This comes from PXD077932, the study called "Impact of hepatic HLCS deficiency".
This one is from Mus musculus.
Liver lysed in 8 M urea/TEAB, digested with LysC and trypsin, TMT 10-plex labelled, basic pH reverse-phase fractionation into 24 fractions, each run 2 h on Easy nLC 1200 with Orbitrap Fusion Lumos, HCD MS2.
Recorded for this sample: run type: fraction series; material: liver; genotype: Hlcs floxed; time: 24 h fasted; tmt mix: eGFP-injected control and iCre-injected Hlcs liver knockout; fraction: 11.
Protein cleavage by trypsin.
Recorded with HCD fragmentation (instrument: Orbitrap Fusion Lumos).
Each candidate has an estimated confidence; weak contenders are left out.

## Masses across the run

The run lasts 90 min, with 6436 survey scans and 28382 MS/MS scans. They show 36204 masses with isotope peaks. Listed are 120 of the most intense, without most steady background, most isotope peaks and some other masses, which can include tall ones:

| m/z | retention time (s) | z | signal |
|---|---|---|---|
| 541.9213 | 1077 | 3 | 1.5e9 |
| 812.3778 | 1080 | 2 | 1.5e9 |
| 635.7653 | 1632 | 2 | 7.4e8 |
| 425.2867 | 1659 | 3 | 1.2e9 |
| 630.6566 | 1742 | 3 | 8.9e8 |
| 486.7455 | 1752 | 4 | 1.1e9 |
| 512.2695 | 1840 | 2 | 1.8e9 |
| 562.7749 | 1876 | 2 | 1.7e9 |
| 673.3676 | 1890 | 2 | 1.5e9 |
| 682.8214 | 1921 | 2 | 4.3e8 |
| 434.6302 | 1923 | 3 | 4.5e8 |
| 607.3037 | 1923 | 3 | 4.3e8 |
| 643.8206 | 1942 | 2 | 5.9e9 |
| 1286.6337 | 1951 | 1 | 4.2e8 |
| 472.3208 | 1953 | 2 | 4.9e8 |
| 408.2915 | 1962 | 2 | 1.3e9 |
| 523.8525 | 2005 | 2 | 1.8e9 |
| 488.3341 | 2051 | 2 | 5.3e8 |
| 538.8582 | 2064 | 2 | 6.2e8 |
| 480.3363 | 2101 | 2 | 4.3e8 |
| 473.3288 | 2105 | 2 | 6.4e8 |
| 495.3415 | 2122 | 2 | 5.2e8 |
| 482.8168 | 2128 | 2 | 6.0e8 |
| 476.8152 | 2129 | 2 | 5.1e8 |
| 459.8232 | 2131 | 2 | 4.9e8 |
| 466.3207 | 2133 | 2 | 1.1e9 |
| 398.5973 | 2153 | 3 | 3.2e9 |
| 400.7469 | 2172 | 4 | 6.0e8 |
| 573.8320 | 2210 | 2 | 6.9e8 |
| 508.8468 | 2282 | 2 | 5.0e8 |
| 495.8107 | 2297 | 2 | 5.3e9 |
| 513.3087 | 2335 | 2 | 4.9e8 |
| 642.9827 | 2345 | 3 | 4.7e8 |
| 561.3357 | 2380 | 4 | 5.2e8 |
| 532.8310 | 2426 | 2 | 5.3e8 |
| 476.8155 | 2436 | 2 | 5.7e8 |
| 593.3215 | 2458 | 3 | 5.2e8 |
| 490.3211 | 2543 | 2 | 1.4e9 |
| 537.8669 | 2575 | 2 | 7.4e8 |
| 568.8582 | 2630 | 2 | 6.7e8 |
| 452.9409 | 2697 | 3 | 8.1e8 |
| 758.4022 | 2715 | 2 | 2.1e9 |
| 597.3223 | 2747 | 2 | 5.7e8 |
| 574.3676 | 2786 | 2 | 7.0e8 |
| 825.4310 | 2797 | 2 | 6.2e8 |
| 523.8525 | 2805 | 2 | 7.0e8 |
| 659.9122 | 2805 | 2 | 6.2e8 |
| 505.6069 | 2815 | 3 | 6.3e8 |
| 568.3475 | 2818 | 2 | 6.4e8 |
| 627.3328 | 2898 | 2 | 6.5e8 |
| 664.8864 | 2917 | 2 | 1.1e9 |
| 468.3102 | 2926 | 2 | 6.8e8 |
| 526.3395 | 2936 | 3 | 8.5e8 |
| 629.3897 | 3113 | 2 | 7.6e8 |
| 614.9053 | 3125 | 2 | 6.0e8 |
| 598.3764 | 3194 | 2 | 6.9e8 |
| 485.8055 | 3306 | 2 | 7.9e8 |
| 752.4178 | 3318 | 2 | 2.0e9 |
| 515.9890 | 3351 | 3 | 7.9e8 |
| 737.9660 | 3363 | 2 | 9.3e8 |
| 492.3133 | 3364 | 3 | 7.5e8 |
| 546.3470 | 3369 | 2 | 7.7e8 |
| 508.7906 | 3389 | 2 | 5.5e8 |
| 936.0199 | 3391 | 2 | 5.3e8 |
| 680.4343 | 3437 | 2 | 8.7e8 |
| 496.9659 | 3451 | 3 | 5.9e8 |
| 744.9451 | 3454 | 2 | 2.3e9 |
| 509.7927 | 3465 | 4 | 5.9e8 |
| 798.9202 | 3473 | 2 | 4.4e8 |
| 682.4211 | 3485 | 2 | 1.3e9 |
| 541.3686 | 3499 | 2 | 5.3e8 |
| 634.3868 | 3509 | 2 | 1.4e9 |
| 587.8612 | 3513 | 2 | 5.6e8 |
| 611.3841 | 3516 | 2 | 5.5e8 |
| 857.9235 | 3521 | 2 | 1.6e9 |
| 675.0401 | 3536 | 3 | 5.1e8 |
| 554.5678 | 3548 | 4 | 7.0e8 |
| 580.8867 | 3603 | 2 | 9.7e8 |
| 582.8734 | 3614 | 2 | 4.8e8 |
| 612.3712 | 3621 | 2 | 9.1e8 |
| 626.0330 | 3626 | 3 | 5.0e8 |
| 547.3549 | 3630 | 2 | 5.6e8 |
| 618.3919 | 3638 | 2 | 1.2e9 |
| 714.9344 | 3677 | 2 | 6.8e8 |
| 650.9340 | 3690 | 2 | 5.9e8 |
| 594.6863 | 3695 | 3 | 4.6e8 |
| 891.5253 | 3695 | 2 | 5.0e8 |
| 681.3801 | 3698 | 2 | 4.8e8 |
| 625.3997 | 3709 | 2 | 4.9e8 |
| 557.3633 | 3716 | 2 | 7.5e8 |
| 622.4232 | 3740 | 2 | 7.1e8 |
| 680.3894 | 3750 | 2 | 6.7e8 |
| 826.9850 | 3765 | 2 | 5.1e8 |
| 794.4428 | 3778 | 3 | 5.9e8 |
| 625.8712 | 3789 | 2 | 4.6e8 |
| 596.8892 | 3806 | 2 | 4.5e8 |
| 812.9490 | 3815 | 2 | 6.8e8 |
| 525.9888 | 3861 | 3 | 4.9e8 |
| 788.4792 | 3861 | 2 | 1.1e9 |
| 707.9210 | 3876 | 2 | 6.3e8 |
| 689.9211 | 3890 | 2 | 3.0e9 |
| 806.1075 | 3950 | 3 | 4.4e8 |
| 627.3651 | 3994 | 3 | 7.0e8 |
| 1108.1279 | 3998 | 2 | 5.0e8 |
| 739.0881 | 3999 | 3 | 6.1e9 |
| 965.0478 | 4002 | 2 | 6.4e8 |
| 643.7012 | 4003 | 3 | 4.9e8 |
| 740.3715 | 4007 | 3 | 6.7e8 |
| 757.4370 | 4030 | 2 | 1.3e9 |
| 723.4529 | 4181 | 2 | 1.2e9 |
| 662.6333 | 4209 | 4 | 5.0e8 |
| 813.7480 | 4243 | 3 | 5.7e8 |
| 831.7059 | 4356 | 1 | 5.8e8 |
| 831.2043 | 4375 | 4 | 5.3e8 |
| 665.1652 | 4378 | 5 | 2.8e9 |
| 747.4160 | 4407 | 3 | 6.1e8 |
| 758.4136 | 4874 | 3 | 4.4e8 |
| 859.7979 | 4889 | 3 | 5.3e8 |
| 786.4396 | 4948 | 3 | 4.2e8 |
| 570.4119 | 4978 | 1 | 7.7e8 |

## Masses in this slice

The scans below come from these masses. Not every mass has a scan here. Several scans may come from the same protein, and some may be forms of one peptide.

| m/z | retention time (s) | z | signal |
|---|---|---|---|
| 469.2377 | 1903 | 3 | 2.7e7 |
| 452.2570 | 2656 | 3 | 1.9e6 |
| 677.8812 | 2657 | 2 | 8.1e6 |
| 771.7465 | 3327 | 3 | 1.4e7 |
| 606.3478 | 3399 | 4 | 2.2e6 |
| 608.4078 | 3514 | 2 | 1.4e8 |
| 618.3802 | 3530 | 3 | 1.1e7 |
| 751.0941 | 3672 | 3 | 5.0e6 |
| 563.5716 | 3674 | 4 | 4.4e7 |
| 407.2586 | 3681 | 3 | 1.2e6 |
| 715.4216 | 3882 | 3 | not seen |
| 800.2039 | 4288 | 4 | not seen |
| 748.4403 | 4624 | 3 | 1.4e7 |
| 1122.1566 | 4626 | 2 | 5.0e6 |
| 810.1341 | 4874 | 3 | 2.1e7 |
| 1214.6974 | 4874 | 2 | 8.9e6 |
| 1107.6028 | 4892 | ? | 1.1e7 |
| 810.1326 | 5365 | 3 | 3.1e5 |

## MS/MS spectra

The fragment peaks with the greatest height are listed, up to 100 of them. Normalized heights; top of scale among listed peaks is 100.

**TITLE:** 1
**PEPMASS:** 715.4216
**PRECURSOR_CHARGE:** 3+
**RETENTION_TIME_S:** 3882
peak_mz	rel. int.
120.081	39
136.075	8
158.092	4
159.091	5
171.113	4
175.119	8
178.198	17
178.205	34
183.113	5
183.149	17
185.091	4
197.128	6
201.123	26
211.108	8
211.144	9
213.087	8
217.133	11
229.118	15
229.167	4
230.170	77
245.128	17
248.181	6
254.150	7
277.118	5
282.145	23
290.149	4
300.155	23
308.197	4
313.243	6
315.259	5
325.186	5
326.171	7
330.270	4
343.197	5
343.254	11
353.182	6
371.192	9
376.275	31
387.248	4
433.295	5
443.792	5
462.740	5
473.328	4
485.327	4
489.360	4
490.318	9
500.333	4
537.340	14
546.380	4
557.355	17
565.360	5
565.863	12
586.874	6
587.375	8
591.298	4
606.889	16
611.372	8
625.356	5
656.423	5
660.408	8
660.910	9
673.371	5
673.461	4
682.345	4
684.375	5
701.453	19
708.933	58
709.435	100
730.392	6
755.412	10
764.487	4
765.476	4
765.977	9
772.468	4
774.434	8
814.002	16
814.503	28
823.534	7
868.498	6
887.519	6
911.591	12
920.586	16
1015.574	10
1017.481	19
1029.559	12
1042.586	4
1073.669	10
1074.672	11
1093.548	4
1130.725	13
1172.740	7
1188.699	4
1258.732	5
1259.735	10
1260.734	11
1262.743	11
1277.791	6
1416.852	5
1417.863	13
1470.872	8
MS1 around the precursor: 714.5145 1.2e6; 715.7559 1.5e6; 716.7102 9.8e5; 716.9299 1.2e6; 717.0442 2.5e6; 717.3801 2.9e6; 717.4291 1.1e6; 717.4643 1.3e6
Interpretation: EVAAFPLPFVK[TMT6plex]PENK[TMT6plex]
Confidence: very high, 99%
Peak identities: 120.081 = immonium F, 201.123 = a2, 211.108 = b2-H2O, 229.118 = b2, 230.170 = whole tag, 282.145 = b3-H2O, 290.149 = internal AAF, 300.155 = b3, 308.197 = internal PLP, 343.197 = a4, 353.182 = b4-H2O, 371.192 = b4, 376.275 = y1, 490.318 = y2, 537.340 = y5^2, 586.874 = y6^2, 587.375 = y6^2 isotope, 660.408 = y7^2, 660.910 = y7^2 isotope, 701.453 = internal PFVK[TMT6plex], 708.933 = y8^2, 765.476 = y9^2, 814.002 = y10^2, 814.503 = y10^2 isotope, 911.591 = internal PLPFVK[TMT6plex], 1073.669 = y5, 1074.672 = y5 isotope, 1172.740 = y6, 1416.852 = y8

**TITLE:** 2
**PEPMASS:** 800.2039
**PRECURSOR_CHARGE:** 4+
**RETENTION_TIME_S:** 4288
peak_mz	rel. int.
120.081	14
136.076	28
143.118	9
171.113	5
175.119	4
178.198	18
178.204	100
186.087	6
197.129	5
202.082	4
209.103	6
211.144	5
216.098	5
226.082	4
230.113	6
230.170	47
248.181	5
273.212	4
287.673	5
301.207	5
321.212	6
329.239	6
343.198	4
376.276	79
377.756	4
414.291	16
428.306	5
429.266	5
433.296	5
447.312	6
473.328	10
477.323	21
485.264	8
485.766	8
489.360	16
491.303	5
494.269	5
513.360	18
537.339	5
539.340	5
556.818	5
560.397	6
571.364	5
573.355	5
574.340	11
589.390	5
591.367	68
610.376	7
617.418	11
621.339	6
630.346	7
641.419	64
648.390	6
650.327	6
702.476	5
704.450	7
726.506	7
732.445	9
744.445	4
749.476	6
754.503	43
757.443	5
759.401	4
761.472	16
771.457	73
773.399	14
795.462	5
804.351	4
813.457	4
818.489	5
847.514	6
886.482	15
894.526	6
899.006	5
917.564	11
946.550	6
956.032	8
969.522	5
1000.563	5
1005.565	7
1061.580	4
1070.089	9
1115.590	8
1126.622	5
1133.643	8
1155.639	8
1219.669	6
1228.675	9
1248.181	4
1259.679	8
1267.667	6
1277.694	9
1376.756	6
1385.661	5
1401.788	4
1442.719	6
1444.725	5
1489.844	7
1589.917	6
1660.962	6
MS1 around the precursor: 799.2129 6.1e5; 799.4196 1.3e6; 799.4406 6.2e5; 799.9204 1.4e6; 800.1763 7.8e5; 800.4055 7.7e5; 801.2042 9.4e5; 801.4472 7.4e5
Interpretation: [TMT6plex]-ALVQIYTDGSVLVAHGGVELGQGINTK[TMT6plex]
Confidence: very high, 99%
Peak identities: 136.076 = immonium Y, 143.118 = internal VA-CO, 171.113 = internal VA, 186.087 = internal GQ, 209.103 = internal AH, 216.098 = internal NT, 230.170 = whole tag, 273.212 = a1, 287.673 = y3-NH3^2, 301.207 = b1, 376.276 = y1, 414.291 = b2, 477.323 = y2, 513.360 = b3, 573.355 = y3-H2O, 574.340 = y3-NH3, 591.367 = y3, 641.419 = b4, 704.450 = y4, 726.506 = a5, 744.445 = y5-NH3, 754.503 = b5, 761.472 = y5, 899.006 = b15^2, 917.564 = b6, 946.550 = y7, 956.032 = b17^2, 1005.565 = b18^2, 1061.580 = b19-NH3^2, 1070.089 = b19^2, 1126.622 = b20^2, 1133.643 = b8, 1259.679 = b10-H2O, 1277.694 = b10, 1376.756 = b11, 1401.788 = y12, 1489.844 = b12

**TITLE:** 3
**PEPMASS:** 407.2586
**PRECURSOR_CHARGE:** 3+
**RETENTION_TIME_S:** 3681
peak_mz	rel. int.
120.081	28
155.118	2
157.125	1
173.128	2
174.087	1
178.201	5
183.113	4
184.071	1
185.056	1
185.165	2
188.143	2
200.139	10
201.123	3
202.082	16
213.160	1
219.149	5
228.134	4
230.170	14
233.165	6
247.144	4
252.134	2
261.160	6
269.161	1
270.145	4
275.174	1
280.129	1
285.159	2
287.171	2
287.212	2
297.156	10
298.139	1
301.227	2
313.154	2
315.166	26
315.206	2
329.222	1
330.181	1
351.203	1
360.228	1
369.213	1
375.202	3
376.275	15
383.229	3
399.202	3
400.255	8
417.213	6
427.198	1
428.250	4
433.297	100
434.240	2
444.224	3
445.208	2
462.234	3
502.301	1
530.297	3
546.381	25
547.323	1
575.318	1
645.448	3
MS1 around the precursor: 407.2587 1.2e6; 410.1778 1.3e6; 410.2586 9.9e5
Interpretation: LSNIFVIGK[TMT6plex]
Confidence: very high, 99%
Peak identities: 120.081 = immonium F, 173.128 = a2, 174.087 = internal SN-CO, 183.113 = b2-H2O, 184.071 = internal SN-H2O, 185.165 = internal VI-CO, 200.139 = internal NI-CO, 201.123 = b2, 202.082 = internal SN, 213.160 = internal VI, 219.149 = internal FV-CO, 228.134 = internal NI, 230.170 = whole tag, 233.165 = internal IF-CO, 247.144 = internal FV, 261.160 = internal IF, 287.171 = a3, 297.156 = b3-H2O, 298.139 = b3-NH3, 315.166 = b3, 360.228 = internal IFV, 375.202 = internal NIF, 376.275 = y1, 400.255 = a4, 428.250 = b4, 433.297 = y2, 462.234 = internal SNIF, 546.381 = y3, 547.323 = a5, 575.318 = b5, 645.448 = y4

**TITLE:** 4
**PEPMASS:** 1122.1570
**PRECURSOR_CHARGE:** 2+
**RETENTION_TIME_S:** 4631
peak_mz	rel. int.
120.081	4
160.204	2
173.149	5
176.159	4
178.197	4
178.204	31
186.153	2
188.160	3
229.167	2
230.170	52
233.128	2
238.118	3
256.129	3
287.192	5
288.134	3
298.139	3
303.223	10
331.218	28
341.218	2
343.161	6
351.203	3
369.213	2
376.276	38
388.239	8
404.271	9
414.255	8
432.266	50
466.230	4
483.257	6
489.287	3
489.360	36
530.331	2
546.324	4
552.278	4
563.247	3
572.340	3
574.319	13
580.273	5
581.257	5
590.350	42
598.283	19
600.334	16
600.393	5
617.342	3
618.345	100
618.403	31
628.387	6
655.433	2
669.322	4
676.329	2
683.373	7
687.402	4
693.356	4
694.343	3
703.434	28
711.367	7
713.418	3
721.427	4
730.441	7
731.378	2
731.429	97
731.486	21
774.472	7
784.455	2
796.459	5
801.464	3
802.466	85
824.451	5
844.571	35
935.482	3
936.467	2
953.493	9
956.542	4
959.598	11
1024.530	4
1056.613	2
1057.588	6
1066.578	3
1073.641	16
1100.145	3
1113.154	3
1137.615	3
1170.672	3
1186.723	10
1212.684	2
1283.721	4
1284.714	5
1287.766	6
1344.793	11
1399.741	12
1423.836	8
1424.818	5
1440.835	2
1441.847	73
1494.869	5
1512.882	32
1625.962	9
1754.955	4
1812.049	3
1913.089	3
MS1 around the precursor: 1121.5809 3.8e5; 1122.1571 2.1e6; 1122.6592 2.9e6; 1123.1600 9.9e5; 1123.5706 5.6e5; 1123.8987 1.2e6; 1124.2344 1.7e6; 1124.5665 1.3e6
Interpretation: [TMT6plex]-TTWIAPGTLNDLLELK[TMT6plex]
Confidence: very high, 99%
Peak identities: 230.170 = whole tag, 238.118 = internal PGT-H2O, 256.129 = internal PGT, 288.134 = internal TW, 303.223 = a1, 331.218 = b1, 343.161 = internal LND, 369.213 = internal PGTL, 376.276 = y1, 404.271 = a2, 414.255 = b2-H2O, 432.266 = b2, 483.257 = internal PGTLN, 489.360 = y2, 590.350 = a3, 598.283 = internal PGTLND, 600.334 = b3-H2O, 600.393 = y3-H2O, 618.345 = b3, 618.403 = y3, 703.434 = a4, 713.418 = b4-H2O, 721.427 = y11^2, 731.429 = b4, 731.486 = y4, 774.472 = a5, 784.455 = b5-H2O, 802.466 = b5, 844.571 = y5, 956.542 = b7, 959.598 = y6, 1056.613 = y7-NH3, 1057.588 = b8, 1073.641 = y7, 1113.154 = precursor-H2O^2, 1170.672 = b9, 1186.723 = y8, 1284.714 = b10, 1287.766 = y9, 1344.793 = y10, 1399.741 = b11, 1423.836 = y11-H2O, 1424.818 = y11-NH3, 1441.847 = y11, 1494.869 = y12-H2O, 1512.882 = y12, 1625.962 = y13, 1754.955 = b14, 1812.049 = y14, 1913.089 = y15

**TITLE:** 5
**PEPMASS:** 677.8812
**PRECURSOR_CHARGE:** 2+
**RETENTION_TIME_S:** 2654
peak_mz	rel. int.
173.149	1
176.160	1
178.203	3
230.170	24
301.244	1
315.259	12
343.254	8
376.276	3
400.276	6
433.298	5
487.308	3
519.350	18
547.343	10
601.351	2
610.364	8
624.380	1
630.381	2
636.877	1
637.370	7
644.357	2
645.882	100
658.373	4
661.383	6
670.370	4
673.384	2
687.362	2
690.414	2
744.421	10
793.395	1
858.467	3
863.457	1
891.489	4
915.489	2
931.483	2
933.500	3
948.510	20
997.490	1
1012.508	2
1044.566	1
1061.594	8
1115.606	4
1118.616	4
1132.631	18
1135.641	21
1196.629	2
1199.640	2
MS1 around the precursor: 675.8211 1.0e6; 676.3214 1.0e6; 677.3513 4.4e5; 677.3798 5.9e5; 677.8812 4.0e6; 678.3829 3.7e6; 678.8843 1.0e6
Interpretation: [TMT6plex]-IGFM[Oxidation]NNGK[TMT6plex]
Confidence: very high, 99%
Peak identities: 230.170 = whole tag, 315.259 = a1, 343.254 = b1, 376.276 = y1, 400.276 = b2, 433.298 = y2, 519.350 = a3, 547.343 = b3, 630.381 = b4-CH4SO, 644.357 = y4-NH3, 645.882 = precursor-CH4SO^2, 661.383 = y4, 744.421 = y5-CH4SO, 858.467 = b6-CH4SO, 891.489 = y6-CH4SO, 915.489 = b7-CH4SO, 948.510 = y7-CH4SO, 1012.508 = y7

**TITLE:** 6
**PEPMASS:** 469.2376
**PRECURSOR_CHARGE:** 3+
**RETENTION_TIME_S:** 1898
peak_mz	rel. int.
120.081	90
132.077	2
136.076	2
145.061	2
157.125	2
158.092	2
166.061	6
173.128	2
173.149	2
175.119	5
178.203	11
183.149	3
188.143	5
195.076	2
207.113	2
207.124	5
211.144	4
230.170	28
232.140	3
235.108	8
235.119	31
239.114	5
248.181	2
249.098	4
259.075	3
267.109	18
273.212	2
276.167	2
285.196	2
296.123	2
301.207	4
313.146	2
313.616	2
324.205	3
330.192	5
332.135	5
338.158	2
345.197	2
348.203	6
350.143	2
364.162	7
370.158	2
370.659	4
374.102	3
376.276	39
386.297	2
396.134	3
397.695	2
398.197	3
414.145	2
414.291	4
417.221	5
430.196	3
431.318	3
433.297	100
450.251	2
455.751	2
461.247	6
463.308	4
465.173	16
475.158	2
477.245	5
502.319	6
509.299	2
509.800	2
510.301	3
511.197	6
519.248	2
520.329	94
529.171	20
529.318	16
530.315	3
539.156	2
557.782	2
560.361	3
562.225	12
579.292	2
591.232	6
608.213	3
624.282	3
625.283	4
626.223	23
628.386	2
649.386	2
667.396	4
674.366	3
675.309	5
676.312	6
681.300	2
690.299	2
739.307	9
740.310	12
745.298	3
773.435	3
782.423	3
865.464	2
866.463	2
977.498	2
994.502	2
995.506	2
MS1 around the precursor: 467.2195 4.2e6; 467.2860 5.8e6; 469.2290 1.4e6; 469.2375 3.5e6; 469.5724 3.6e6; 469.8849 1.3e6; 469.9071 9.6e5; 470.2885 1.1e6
Interpretation: LPHEM[Oxidation]DFSGK[TMT6plex]
Confidence: very high, 99%
Peak identities: 120.081 = immonium F, 145.061 = internal SG, 183.149 = a2, 207.113 = internal FS-CO, 207.124 = internal PH-CO, 211.144 = b2, 230.170 = whole tag, 235.108 = internal FS, 235.119 = internal PH, 239.114 = internal HE-CO, 249.098 = internal HE-H2O, 267.109 = internal HE, 330.192 = b3-H2O, 348.203 = b3, 364.162 = internal PHE, 370.158 = b6^2, 376.276 = y1, 396.134 = internal HEM[Oxidation]-H2O, 414.145 = internal HEM[Oxidation], 433.297 = y2, 477.245 = b4, 502.319 = y3-H2O, 511.197 = internal PHEM[Oxidation], 520.329 = y3, 529.171 = internal HEM[Oxidation]D, 624.282 = b5, 626.223 = internal PHEM[Oxidation]D, 649.386 = y4-H2O, 667.396 = y4, 675.309 = b6-CH4SO, 739.307 = b6, 782.423 = y5, 865.464 = y6-CH4SO, 994.502 = y7-CH4SO

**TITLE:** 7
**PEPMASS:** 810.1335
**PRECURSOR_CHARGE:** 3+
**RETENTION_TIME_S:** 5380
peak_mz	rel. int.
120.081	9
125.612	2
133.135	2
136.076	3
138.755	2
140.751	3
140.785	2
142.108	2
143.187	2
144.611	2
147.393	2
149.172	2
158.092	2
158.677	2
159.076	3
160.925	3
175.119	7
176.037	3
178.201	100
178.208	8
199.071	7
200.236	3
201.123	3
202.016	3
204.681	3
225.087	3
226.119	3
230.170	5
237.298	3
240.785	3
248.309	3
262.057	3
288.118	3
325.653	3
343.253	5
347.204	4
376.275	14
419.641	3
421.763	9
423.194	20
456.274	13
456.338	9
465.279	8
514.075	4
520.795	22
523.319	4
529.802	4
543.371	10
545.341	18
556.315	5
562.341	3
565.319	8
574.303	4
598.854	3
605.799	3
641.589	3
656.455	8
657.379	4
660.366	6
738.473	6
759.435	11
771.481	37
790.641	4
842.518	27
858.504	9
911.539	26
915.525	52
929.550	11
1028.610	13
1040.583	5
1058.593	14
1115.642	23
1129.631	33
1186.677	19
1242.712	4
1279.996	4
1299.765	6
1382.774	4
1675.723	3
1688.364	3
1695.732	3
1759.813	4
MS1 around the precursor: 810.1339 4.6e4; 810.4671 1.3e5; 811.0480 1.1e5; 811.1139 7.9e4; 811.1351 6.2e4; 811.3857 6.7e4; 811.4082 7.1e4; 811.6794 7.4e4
Interpretation: [TMT6plex]-IISLDASEALASLGVVDVVTAR
Confidence: very high, 99%
Peak identities: 158.092 = y1-NH3, 159.076 = internal AS, 175.119 = y1, 201.123 = internal IS, 230.170 = whole tag, 288.118 = internal ASE, 343.253 = b1, 347.204 = y3, 456.338 = b2, 543.371 = b3, 545.341 = y5, 656.455 = b4, 660.366 = y6, 759.435 = y7, 771.481 = b5, 842.518 = b6, 858.504 = y8, 911.539 = b7-H2O, 915.525 = y9, 929.550 = b7, 1028.610 = y10, 1040.583 = b8-H2O, 1058.593 = b8, 1115.642 = y11, 1129.631 = b9, 1186.677 = y12, 1242.712 = b10, 1299.765 = y13, 1382.774 = b12-H2O

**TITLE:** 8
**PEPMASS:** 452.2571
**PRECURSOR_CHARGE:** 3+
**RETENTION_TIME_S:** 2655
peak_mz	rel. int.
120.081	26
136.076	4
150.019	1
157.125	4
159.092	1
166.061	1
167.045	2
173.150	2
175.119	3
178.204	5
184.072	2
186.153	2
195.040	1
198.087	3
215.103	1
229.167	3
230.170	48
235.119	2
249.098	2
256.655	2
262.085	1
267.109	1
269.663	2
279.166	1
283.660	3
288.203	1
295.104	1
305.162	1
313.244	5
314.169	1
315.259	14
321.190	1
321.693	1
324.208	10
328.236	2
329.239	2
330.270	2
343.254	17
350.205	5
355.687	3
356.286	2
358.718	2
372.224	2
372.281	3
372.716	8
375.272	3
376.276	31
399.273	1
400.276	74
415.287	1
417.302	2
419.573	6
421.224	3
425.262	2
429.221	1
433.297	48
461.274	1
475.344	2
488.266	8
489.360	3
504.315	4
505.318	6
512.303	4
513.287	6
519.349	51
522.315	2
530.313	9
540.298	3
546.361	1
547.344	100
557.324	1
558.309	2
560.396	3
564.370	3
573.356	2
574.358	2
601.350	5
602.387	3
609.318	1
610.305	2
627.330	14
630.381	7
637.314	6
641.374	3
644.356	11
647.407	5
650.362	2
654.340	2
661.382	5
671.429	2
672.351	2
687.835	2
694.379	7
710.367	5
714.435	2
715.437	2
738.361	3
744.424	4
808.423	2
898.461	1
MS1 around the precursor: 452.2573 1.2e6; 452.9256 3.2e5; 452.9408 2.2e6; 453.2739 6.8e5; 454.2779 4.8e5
The same neutral mass as scan 5, in a different charge state and at about the same time. Shared peaks include that scan's b1, b2, b3, y1, y2 and y4.
Interpretation: [TMT6plex]-IGFM[Oxidation]NNGK[TMT6plex]
Confidence: very high, 99%
Peak identities: 120.081 = immonium F, 230.170 = whole tag, 262.085 = internal M[Oxidation]N, 315.259 = a1, 343.254 = b1, 372.281 = a2, 376.276 = y1, 400.276 = b2, 415.287 = y2-H2O, 433.297 = y2, 519.349 = a3, 530.313 = y3-NH3, 547.344 = b3, 630.381 = b4-CH4SO, 644.356 = y4-NH3, 661.382 = y4, 694.379 = b4, 744.424 = y5-CH4SO, 808.423 = b5

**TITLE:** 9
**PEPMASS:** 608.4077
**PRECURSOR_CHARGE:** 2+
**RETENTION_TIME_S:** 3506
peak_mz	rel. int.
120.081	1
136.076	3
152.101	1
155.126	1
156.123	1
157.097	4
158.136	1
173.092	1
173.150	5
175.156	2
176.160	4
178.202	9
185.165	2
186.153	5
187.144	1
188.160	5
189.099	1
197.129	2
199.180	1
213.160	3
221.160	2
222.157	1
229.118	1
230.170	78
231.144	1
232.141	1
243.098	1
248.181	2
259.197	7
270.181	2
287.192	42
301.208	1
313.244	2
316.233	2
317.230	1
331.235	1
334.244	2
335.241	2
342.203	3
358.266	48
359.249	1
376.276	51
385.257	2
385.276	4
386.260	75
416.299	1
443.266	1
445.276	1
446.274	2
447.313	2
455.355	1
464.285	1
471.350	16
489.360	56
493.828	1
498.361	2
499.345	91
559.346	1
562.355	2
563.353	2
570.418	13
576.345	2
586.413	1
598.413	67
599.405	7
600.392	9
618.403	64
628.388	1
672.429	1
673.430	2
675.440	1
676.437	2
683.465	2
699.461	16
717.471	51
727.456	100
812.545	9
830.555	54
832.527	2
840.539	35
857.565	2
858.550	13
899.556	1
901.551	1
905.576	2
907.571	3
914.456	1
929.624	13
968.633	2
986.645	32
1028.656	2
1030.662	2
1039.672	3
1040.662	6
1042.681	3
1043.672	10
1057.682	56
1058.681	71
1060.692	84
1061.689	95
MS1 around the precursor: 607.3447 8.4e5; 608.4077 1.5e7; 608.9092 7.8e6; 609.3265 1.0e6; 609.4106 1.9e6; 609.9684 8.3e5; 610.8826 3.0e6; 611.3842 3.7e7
Interpretation: [TMT6plex]-GVLVELK[TMT6plex]
Confidence: very high, 99%
Peak identities: 185.165 = internal VL-CO, 213.160 = internal VL, 229.118 = internal VE, 230.170 = whole tag, 259.197 = a1, 287.192 = b1, 342.203 = internal LVE, 358.266 = a2, 359.249 = y1-NH3, 376.276 = y1, 386.260 = b2, 471.350 = a3, 489.360 = y2, 499.345 = b3, 570.418 = a4, 598.413 = b4, 599.405 = precursor-H2O^2, 600.392 = y3-H2O, 618.403 = y3, 699.461 = y4-H2O, 717.471 = y4, 727.456 = b5, 812.545 = y5-H2O, 830.555 = y5, 840.539 = b6, 929.624 = y6

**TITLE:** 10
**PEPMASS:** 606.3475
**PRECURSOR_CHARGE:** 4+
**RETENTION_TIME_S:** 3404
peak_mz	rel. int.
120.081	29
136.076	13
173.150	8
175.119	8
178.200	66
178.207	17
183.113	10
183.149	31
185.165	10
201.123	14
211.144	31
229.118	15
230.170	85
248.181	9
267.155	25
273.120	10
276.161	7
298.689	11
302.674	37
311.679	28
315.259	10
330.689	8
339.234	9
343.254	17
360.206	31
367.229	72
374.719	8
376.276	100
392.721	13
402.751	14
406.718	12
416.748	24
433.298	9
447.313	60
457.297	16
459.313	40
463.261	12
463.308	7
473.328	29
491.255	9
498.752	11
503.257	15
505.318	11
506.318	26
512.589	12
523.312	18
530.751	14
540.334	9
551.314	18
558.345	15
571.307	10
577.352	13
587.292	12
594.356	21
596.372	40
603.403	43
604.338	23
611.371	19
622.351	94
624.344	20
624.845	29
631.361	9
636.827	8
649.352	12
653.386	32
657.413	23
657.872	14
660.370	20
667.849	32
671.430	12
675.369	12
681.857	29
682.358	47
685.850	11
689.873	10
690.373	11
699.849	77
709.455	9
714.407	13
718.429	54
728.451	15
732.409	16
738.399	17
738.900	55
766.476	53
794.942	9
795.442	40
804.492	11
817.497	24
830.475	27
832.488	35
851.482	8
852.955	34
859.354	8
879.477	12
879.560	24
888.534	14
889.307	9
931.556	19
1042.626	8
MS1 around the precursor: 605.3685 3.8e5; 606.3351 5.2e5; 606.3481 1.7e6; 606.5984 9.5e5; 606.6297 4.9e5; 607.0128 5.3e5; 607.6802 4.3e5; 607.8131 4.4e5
Interpretation: [TMT6plex]-HPSAPLVIGNTYLGLHM[Oxidation]K[TMT6plex]
Confidence: very high, 99%
Peak identities: 136.076 = immonium Y, 230.170 = whole tag, 267.155 = b3-H2O^2, 273.120 = internal GNT, 276.161 = b3^2, 298.689 = y3-CH4SO^2, 302.674 = b4-H2O^2, 311.679 = b4^2, 330.689 = y3^2, 339.234 = a1, 360.206 = b5^2, 367.229 = b1, 376.276 = y1, 416.748 = b6^2, 459.313 = y2-CH4SO, 523.312 = y2, 551.314 = b3, 594.356 = a4, 596.372 = y3-CH4SO, 604.338 = y8^2, 622.351 = b4, 657.872 = y10-CH4SO^2, 660.370 = y3, 689.873 = y10^2, 690.373 = y10^2 isotope, 709.455 = y4-CH4SO, 766.476 = y5-CH4SO, 804.492 = a6, 830.475 = y5, 832.488 = b6, 879.560 = y6-CH4SO, 931.556 = b7, 1042.626 = y7-CH4SO
Probable co-eluting peptide: [TMT6plex]-VSSQTFPLAPSPK[TMT6plex], charge 3, m/z 606.36; its peaks: 473.328 = y2, 631.361 = b4, 657.413 = y4, 728.451 = y5, 732.409 = b5, 879.477 = b6

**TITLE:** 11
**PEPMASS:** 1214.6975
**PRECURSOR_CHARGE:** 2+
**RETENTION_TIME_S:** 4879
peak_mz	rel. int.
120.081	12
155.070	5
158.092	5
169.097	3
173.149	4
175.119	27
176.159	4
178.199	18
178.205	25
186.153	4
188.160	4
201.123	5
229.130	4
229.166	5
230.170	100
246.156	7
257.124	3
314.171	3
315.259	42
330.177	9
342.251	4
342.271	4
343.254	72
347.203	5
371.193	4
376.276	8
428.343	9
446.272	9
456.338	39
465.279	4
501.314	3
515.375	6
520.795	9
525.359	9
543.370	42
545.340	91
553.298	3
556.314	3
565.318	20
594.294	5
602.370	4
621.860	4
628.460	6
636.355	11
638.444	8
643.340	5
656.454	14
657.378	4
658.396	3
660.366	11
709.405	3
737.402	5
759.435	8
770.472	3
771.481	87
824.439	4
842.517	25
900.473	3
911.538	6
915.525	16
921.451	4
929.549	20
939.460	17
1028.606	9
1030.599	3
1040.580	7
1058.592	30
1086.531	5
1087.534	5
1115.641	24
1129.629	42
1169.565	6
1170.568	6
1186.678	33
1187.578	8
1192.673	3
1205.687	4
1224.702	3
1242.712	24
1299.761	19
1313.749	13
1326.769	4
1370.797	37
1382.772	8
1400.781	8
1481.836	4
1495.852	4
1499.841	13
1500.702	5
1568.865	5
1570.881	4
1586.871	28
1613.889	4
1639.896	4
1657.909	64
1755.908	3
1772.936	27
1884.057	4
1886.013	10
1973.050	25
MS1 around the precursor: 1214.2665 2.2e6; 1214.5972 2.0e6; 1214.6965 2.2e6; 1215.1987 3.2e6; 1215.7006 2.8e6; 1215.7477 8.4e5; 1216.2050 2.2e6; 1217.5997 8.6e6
The same neutral mass as scan 7, at another charge, but 8 min earlier. Recurring here: scan 7's y5, y6, y7, y9, y10, y11, y12 and y13.
Interpretation: [TMT6plex]-IISLDASEALASLGVVDVVTAR
Confidence: very high, 99%
Peak identities: 158.092 = y1-NH3, 175.119 = y1, 201.123 = internal IS, 229.130 = y2-NH3, 230.170 = whole tag, 246.156 = y2, 314.171 = internal EAL, 315.259 = a1, 330.177 = y3-NH3, 343.254 = b1, 347.203 = y3, 371.193 = internal GVVD, 428.343 = a2, 446.272 = y4, 456.338 = b2, 515.375 = a3, 525.359 = b3-H2O, 543.370 = b3, 545.340 = y5, 628.460 = a4, 638.444 = b4-H2O, 643.340 = y6-NH3, 656.454 = b4, 660.366 = y6, 759.435 = y7, 771.481 = b5, 842.517 = b6, 911.538 = b7-H2O, 915.525 = y9, 929.549 = b7, 1028.606 = y10, 1030.599 = a8, 1040.580 = b8-H2O, 1058.592 = b8, 1115.641 = y11, 1129.629 = b9, 1186.678 = y12, 1205.687 = precursor-H2O^2, 1224.702 = b10-H2O, 1242.712 = b10, 1299.761 = y13, 1313.749 = b11, 1370.797 = y14, 1382.772 = b12-H2O, 1400.781 = b12, 1481.836 = y15-H2O, 1495.852 = b13-H2O, 1499.841 = y15, 1568.865 = y16-H2O, 1570.881 = b14, 1586.871 = y16, 1639.896 = y17-H2O, 1657.909 = y17, 1755.908 = y18-NH3, 1772.936 = y18, 1884.057 = b17, 1886.013 = y19, 1973.050 = y20

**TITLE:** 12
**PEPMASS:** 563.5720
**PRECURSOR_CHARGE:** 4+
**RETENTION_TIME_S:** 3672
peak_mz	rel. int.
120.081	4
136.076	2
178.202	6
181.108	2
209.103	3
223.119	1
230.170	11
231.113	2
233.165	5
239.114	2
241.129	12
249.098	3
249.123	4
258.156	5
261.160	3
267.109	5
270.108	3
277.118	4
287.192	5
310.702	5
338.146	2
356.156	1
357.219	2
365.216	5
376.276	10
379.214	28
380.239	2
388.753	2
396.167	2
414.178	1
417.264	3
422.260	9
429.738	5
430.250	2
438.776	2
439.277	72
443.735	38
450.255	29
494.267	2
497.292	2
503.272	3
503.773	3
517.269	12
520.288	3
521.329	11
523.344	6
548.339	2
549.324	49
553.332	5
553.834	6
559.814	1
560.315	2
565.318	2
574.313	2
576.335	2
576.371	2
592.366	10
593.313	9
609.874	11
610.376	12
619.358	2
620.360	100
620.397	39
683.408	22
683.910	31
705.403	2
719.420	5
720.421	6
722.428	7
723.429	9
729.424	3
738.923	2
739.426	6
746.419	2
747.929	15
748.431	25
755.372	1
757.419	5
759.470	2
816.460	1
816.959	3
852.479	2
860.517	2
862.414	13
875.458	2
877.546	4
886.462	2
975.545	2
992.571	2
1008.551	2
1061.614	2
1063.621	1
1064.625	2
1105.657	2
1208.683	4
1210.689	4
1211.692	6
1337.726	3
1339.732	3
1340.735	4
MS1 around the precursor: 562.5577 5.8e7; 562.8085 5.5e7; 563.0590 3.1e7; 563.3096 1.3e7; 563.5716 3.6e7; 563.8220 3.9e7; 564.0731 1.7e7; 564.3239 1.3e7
Interpretation: [TMT6plex]-GYVAHEFILDTRPFK[TMT6plex]
Confidence: very high, 99%
Peak identities: 120.081 = immonium F, 136.076 = immonium Y, 181.108 = internal AH-CO, 209.103 = internal AH, 230.170 = whole tag, 233.165 = internal FI-CO, 239.114 = internal HE-CO, 249.098 = internal HE-H2O, 249.123 = internal EF-CO, 258.156 = internal TR, 261.160 = internal FI, 267.109 = internal HE, 277.118 = internal EF, 287.192 = b1, 310.702 = y3^2, 338.146 = internal AHE, 376.276 = y1, 379.214 = b5^2, 380.239 = y4-NH3^2, 388.753 = y4^2, 396.167 = internal HEF-H2O, 414.178 = internal HEF, 422.260 = a2, 439.277 = y5^2, 443.735 = b6^2, 450.255 = b2, 517.269 = b7^2, 521.329 = a3, 523.344 = y2, 549.324 = b3, 553.332 = y7^2, 553.834 = y7^2 isotope, 592.366 = a4, 609.874 = y8^2, 610.376 = y8^2 isotope, 620.360 = b4, 620.397 = y3, 683.408 = y9^2, 683.910 = y9^2 isotope, 729.424 = a5, 738.923 = y10-H2O^2, 747.929 = y10^2, 748.431 = y10^2 isotope, 757.419 = b5, 759.470 = y4-NH3, 816.460 = y11^2, 816.959 = y11^2 isotope, 860.517 = y5-NH3, 877.546 = y5, 886.462 = b6, 975.545 = y6-NH3, 992.571 = y6, 1105.657 = y7

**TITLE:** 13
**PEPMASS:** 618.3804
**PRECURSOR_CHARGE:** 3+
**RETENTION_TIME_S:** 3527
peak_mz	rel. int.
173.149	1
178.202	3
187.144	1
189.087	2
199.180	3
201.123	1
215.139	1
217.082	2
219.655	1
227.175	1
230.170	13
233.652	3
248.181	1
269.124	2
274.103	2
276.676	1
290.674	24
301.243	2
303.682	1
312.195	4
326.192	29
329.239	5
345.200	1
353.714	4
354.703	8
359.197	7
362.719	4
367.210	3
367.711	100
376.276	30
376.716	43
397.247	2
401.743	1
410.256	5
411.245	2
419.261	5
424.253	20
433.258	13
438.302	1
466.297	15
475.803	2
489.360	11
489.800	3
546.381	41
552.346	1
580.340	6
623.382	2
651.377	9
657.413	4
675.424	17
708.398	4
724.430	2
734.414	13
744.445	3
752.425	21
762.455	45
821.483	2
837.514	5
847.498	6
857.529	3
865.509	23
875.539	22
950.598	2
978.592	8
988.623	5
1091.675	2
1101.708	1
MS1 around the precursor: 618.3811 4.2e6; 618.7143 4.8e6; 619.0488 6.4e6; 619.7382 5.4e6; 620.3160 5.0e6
Interpretation: [TMT6plex]-VHNATLILSEGLK[TMT6plex]
Confidence: very high, 99%
Peak identities: 187.144 = internal TL-CO, 189.087 = internal SE-CO, 199.180 = internal LI-CO, 201.123 = internal LS, 215.139 = internal TL, 217.082 = internal SE, 227.175 = internal LI, 230.170 = whole tag, 233.652 = b2^2, 274.103 = internal SEG, 290.674 = b3^2, 301.243 = a1, 326.192 = b4^2, 329.239 = b1, 367.711 = b5-H2O^2, 376.276 = y1, 376.716 = b5^2, 424.253 = b6-H2O^2, 433.258 = b6^2, 438.302 = a2, 466.297 = b2, 489.360 = y2, 489.800 = b7^2, 546.381 = y3, 552.346 = a3, 580.340 = b3, 623.382 = a4, 651.377 = b4, 657.413 = y4-H2O, 675.424 = y4, 724.430 = a5, 734.414 = b5-H2O, 744.445 = y5-H2O, 752.425 = b5, 762.455 = y5, 837.514 = a6, 847.498 = b6-H2O, 857.529 = y6-H2O, 865.509 = b6, 875.539 = y6, 950.598 = a7, 978.592 = b7, 988.623 = y7, 1091.675 = b8, 1101.708 = y8

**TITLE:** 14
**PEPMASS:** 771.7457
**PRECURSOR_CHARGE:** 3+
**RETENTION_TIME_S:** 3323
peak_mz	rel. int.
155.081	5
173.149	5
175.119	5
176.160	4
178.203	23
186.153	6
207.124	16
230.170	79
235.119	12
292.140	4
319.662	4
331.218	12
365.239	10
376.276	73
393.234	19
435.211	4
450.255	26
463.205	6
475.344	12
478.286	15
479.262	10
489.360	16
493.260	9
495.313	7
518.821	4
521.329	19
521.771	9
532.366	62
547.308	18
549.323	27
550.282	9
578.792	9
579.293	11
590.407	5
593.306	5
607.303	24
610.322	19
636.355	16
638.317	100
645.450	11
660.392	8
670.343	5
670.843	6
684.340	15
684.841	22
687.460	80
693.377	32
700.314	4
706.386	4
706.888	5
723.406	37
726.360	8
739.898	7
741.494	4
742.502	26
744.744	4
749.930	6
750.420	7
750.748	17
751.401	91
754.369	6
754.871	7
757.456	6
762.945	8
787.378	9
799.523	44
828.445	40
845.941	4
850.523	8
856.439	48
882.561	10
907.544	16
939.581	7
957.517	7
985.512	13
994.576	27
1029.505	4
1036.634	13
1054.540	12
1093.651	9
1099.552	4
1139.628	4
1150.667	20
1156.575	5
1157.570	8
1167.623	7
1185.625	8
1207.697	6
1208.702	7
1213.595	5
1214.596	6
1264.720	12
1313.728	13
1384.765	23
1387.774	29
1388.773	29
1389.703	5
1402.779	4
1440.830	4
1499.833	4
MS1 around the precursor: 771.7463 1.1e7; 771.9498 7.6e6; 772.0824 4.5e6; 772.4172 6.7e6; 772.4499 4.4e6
Interpretation: [TMT6plex]-TFC[Carbamidomethyl]IPHGGGGPGM[Oxidation]GPIGVK[TMT6plex]
Confidence: very high, 99%
Peak identities: 230.170 = whole tag, 292.140 = internal PHG, 331.218 = b1, 376.276 = y1, 463.205 = internal PHGGGG, 475.344 = y2, 478.286 = b2, 493.260 = b6^2, 521.771 = b7^2, 532.366 = y3, 550.282 = b8^2, 578.792 = b9^2, 579.293 = b9^2 isotope, 607.303 = b10^2, 610.322 = a3, 636.355 = y12^2, 638.317 = b3, 645.450 = y4, 684.340 = b12^2, 684.841 = b12^2 isotope, 723.406 = a4, 742.502 = y5, 751.401 = b4, 799.523 = y6, 882.561 = y7-CH4SO, 939.581 = y8-CH4SO, 957.517 = a6, 985.512 = b6, 1036.634 = y9-CH4SO, 1099.552 = b8, 1156.575 = b9, 1207.697 = y12-CH4SO, 1208.702 = y12-CH4SO isotope, 1213.595 = b10, 1214.596 = b10 isotope, 1264.720 = y13-CH4SO
Probable co-eluting peptide: [TMT6plex]-YGVSGYPTLK[TMT6plex], charge 2, m/z 771.95; its peaks: 450.255 = b2, 489.360 = y2, 549.323 = b3, 590.407 = y3, 687.460 = y4, 693.377 = b5, 850.523 = y5, 856.439 = b6, 907.544 = y6, 994.576 = y7, 1054.540 = b8, 1093.651 = y8, 1150.667 = y9, 1167.623 = b9

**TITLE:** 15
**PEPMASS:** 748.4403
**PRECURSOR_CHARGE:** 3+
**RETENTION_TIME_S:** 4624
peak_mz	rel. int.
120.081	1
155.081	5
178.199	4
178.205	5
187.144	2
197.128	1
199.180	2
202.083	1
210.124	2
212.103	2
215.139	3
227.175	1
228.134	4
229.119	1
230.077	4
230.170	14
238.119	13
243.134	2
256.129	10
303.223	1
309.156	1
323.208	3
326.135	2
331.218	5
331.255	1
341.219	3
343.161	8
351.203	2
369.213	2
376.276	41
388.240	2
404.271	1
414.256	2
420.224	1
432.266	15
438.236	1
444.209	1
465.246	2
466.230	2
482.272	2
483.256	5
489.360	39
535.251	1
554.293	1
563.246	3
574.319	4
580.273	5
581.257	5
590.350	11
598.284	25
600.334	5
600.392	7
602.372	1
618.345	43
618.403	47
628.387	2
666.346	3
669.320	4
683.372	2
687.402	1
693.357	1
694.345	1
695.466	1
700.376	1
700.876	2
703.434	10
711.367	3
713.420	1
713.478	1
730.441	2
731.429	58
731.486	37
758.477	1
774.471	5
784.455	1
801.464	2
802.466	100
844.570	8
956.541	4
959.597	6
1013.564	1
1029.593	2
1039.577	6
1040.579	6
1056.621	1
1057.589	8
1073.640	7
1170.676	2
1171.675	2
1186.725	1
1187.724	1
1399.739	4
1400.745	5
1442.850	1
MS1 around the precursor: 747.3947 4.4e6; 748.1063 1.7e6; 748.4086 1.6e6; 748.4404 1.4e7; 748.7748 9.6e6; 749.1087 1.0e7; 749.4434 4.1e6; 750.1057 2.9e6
The same neutral mass as scan 4, in a different charge state and at about the same time. The peaks in common include that scan's y1, y2, y3, y4, y5, y6, y7 and y8.
Interpretation: [TMT6plex]-TTWIAPGTLNDLLELK[TMT6plex]
Confidence: very high, 99%
Peak identities: 155.081 = internal PG, 187.144 = internal TL-CO, 197.128 = internal TL-H2O, 199.180 = internal LL-CO, 202.083 = internal ND-CO, 215.139 = internal TL, 227.175 = internal LL, 228.134 = internal LN, 229.119 = internal DL, 230.077 = internal ND, 230.170 = whole tag, 238.119 = internal PGT-H2O, 243.134 = internal LE, 256.129 = internal PGT, 303.223 = a1, 331.218 = b1, 343.161 = internal LND, 369.213 = internal PGTL, 376.276 = y1, 404.271 = a2, 414.256 = b2-H2O, 432.266 = b2, 444.209 = internal TLND, 483.256 = internal PGTLN, 489.360 = y2, 590.350 = a3, 598.284 = internal PGTLND, 600.334 = b3-H2O, 600.392 = y3-H2O, 618.345 = b3, 618.403 = y3, 703.434 = a4, 713.420 = b4-H2O, 713.478 = y4-H2O, 731.429 = b4, 731.486 = y4, 774.471 = a5, 784.455 = b5-H2O, 802.466 = b5, 844.570 = y5, 956.541 = b7, 959.597 = y6, 1029.593 = a8, 1039.577 = b8-H2O, 1040.579 = b8-H2O isotope, 1056.621 = y7-NH3, 1057.589 = b8, 1073.640 = y7, 1170.676 = b9, 1171.675 = b9 isotope, 1186.725 = y8, 1187.724 = y8 isotope, 1399.739 = b11, 1400.745 = b11 isotope

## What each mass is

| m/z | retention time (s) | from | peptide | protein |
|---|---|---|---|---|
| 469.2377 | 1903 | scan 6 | LPHEM[Oxidation]DFSGK[TMT6plex] | Gldc |
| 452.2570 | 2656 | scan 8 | [TMT6plex]-IGFM[Oxidation]NNGK[TMT6plex] | Aox3 |
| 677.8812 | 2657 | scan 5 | [TMT6plex]-IGFM[Oxidation]NNGK[TMT6plex] | Aox3 |
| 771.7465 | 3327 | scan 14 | [TMT6plex]-TFC[Carbamidomethyl]IPHGGGGPGM[Oxidation]GPIGVK[TMT6plex] | Gldc |
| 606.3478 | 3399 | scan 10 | [TMT6plex]-HPSAPLVIGNTYLGLHM[Oxidation]K[TMT6plex] | Aox3 |
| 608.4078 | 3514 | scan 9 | [TMT6plex]-GVLVELK[TMT6plex] | Gldc |
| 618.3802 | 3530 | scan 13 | [TMT6plex]-VHNATLILSEGLK[TMT6plex] | Gldc |
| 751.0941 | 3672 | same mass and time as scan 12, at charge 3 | [TMT6plex]-GYVAHEFILDTRPFK[TMT6plex] | Gldc |
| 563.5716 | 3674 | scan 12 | [TMT6plex]-GYVAHEFILDTRPFK[TMT6plex] | Gldc |
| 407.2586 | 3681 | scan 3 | LSNIFVIGK[TMT6plex] | Rps4x |
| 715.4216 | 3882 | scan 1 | EVAAFPLPFVK[TMT6plex]PENK[TMT6plex] | Gldc |
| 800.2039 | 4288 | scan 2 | [TMT6plex]-ALVQIYTDGSVLVAHGGVELGQGINTK[TMT6plex] | Aox3 |
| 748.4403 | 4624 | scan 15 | [TMT6plex]-TTWIAPGTLNDLLELK[TMT6plex] | Aox3 |
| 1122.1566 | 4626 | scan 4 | [TMT6plex]-TTWIAPGTLNDLLELK[TMT6plex] | Aox3 |
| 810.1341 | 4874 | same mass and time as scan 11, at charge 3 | [TMT6plex]-IISLDASEALASLGVVDVVTAR | Aox3 |
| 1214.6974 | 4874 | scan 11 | [TMT6plex]-IISLDASEALASLGVVDVVTAR | Aox3 |
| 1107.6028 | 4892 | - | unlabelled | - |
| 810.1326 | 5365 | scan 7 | [TMT6plex]-IISLDASEALASLGVVDVVTAR | Aox3 |

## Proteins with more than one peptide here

- Scans 1, 6, 9, 12, 13 and 14: 6 peptides of Glycine dehydrogenase (decarboxylating), mitochondrial (Gldc, Q91W43). These scans cover residues 246-262, 416-428, 760-778, 862-876 and 972-986 of its 1025 residues.
- Scans 2, 4, 5, 7, 8, 10, 11 and 15: 5 peptides of Aldehyde oxidase 3 (Aox3, G3X982). These scans cover residues 241-256, 259-276, 624-645, 853-860 and 1024-1050 of its 1335 residues.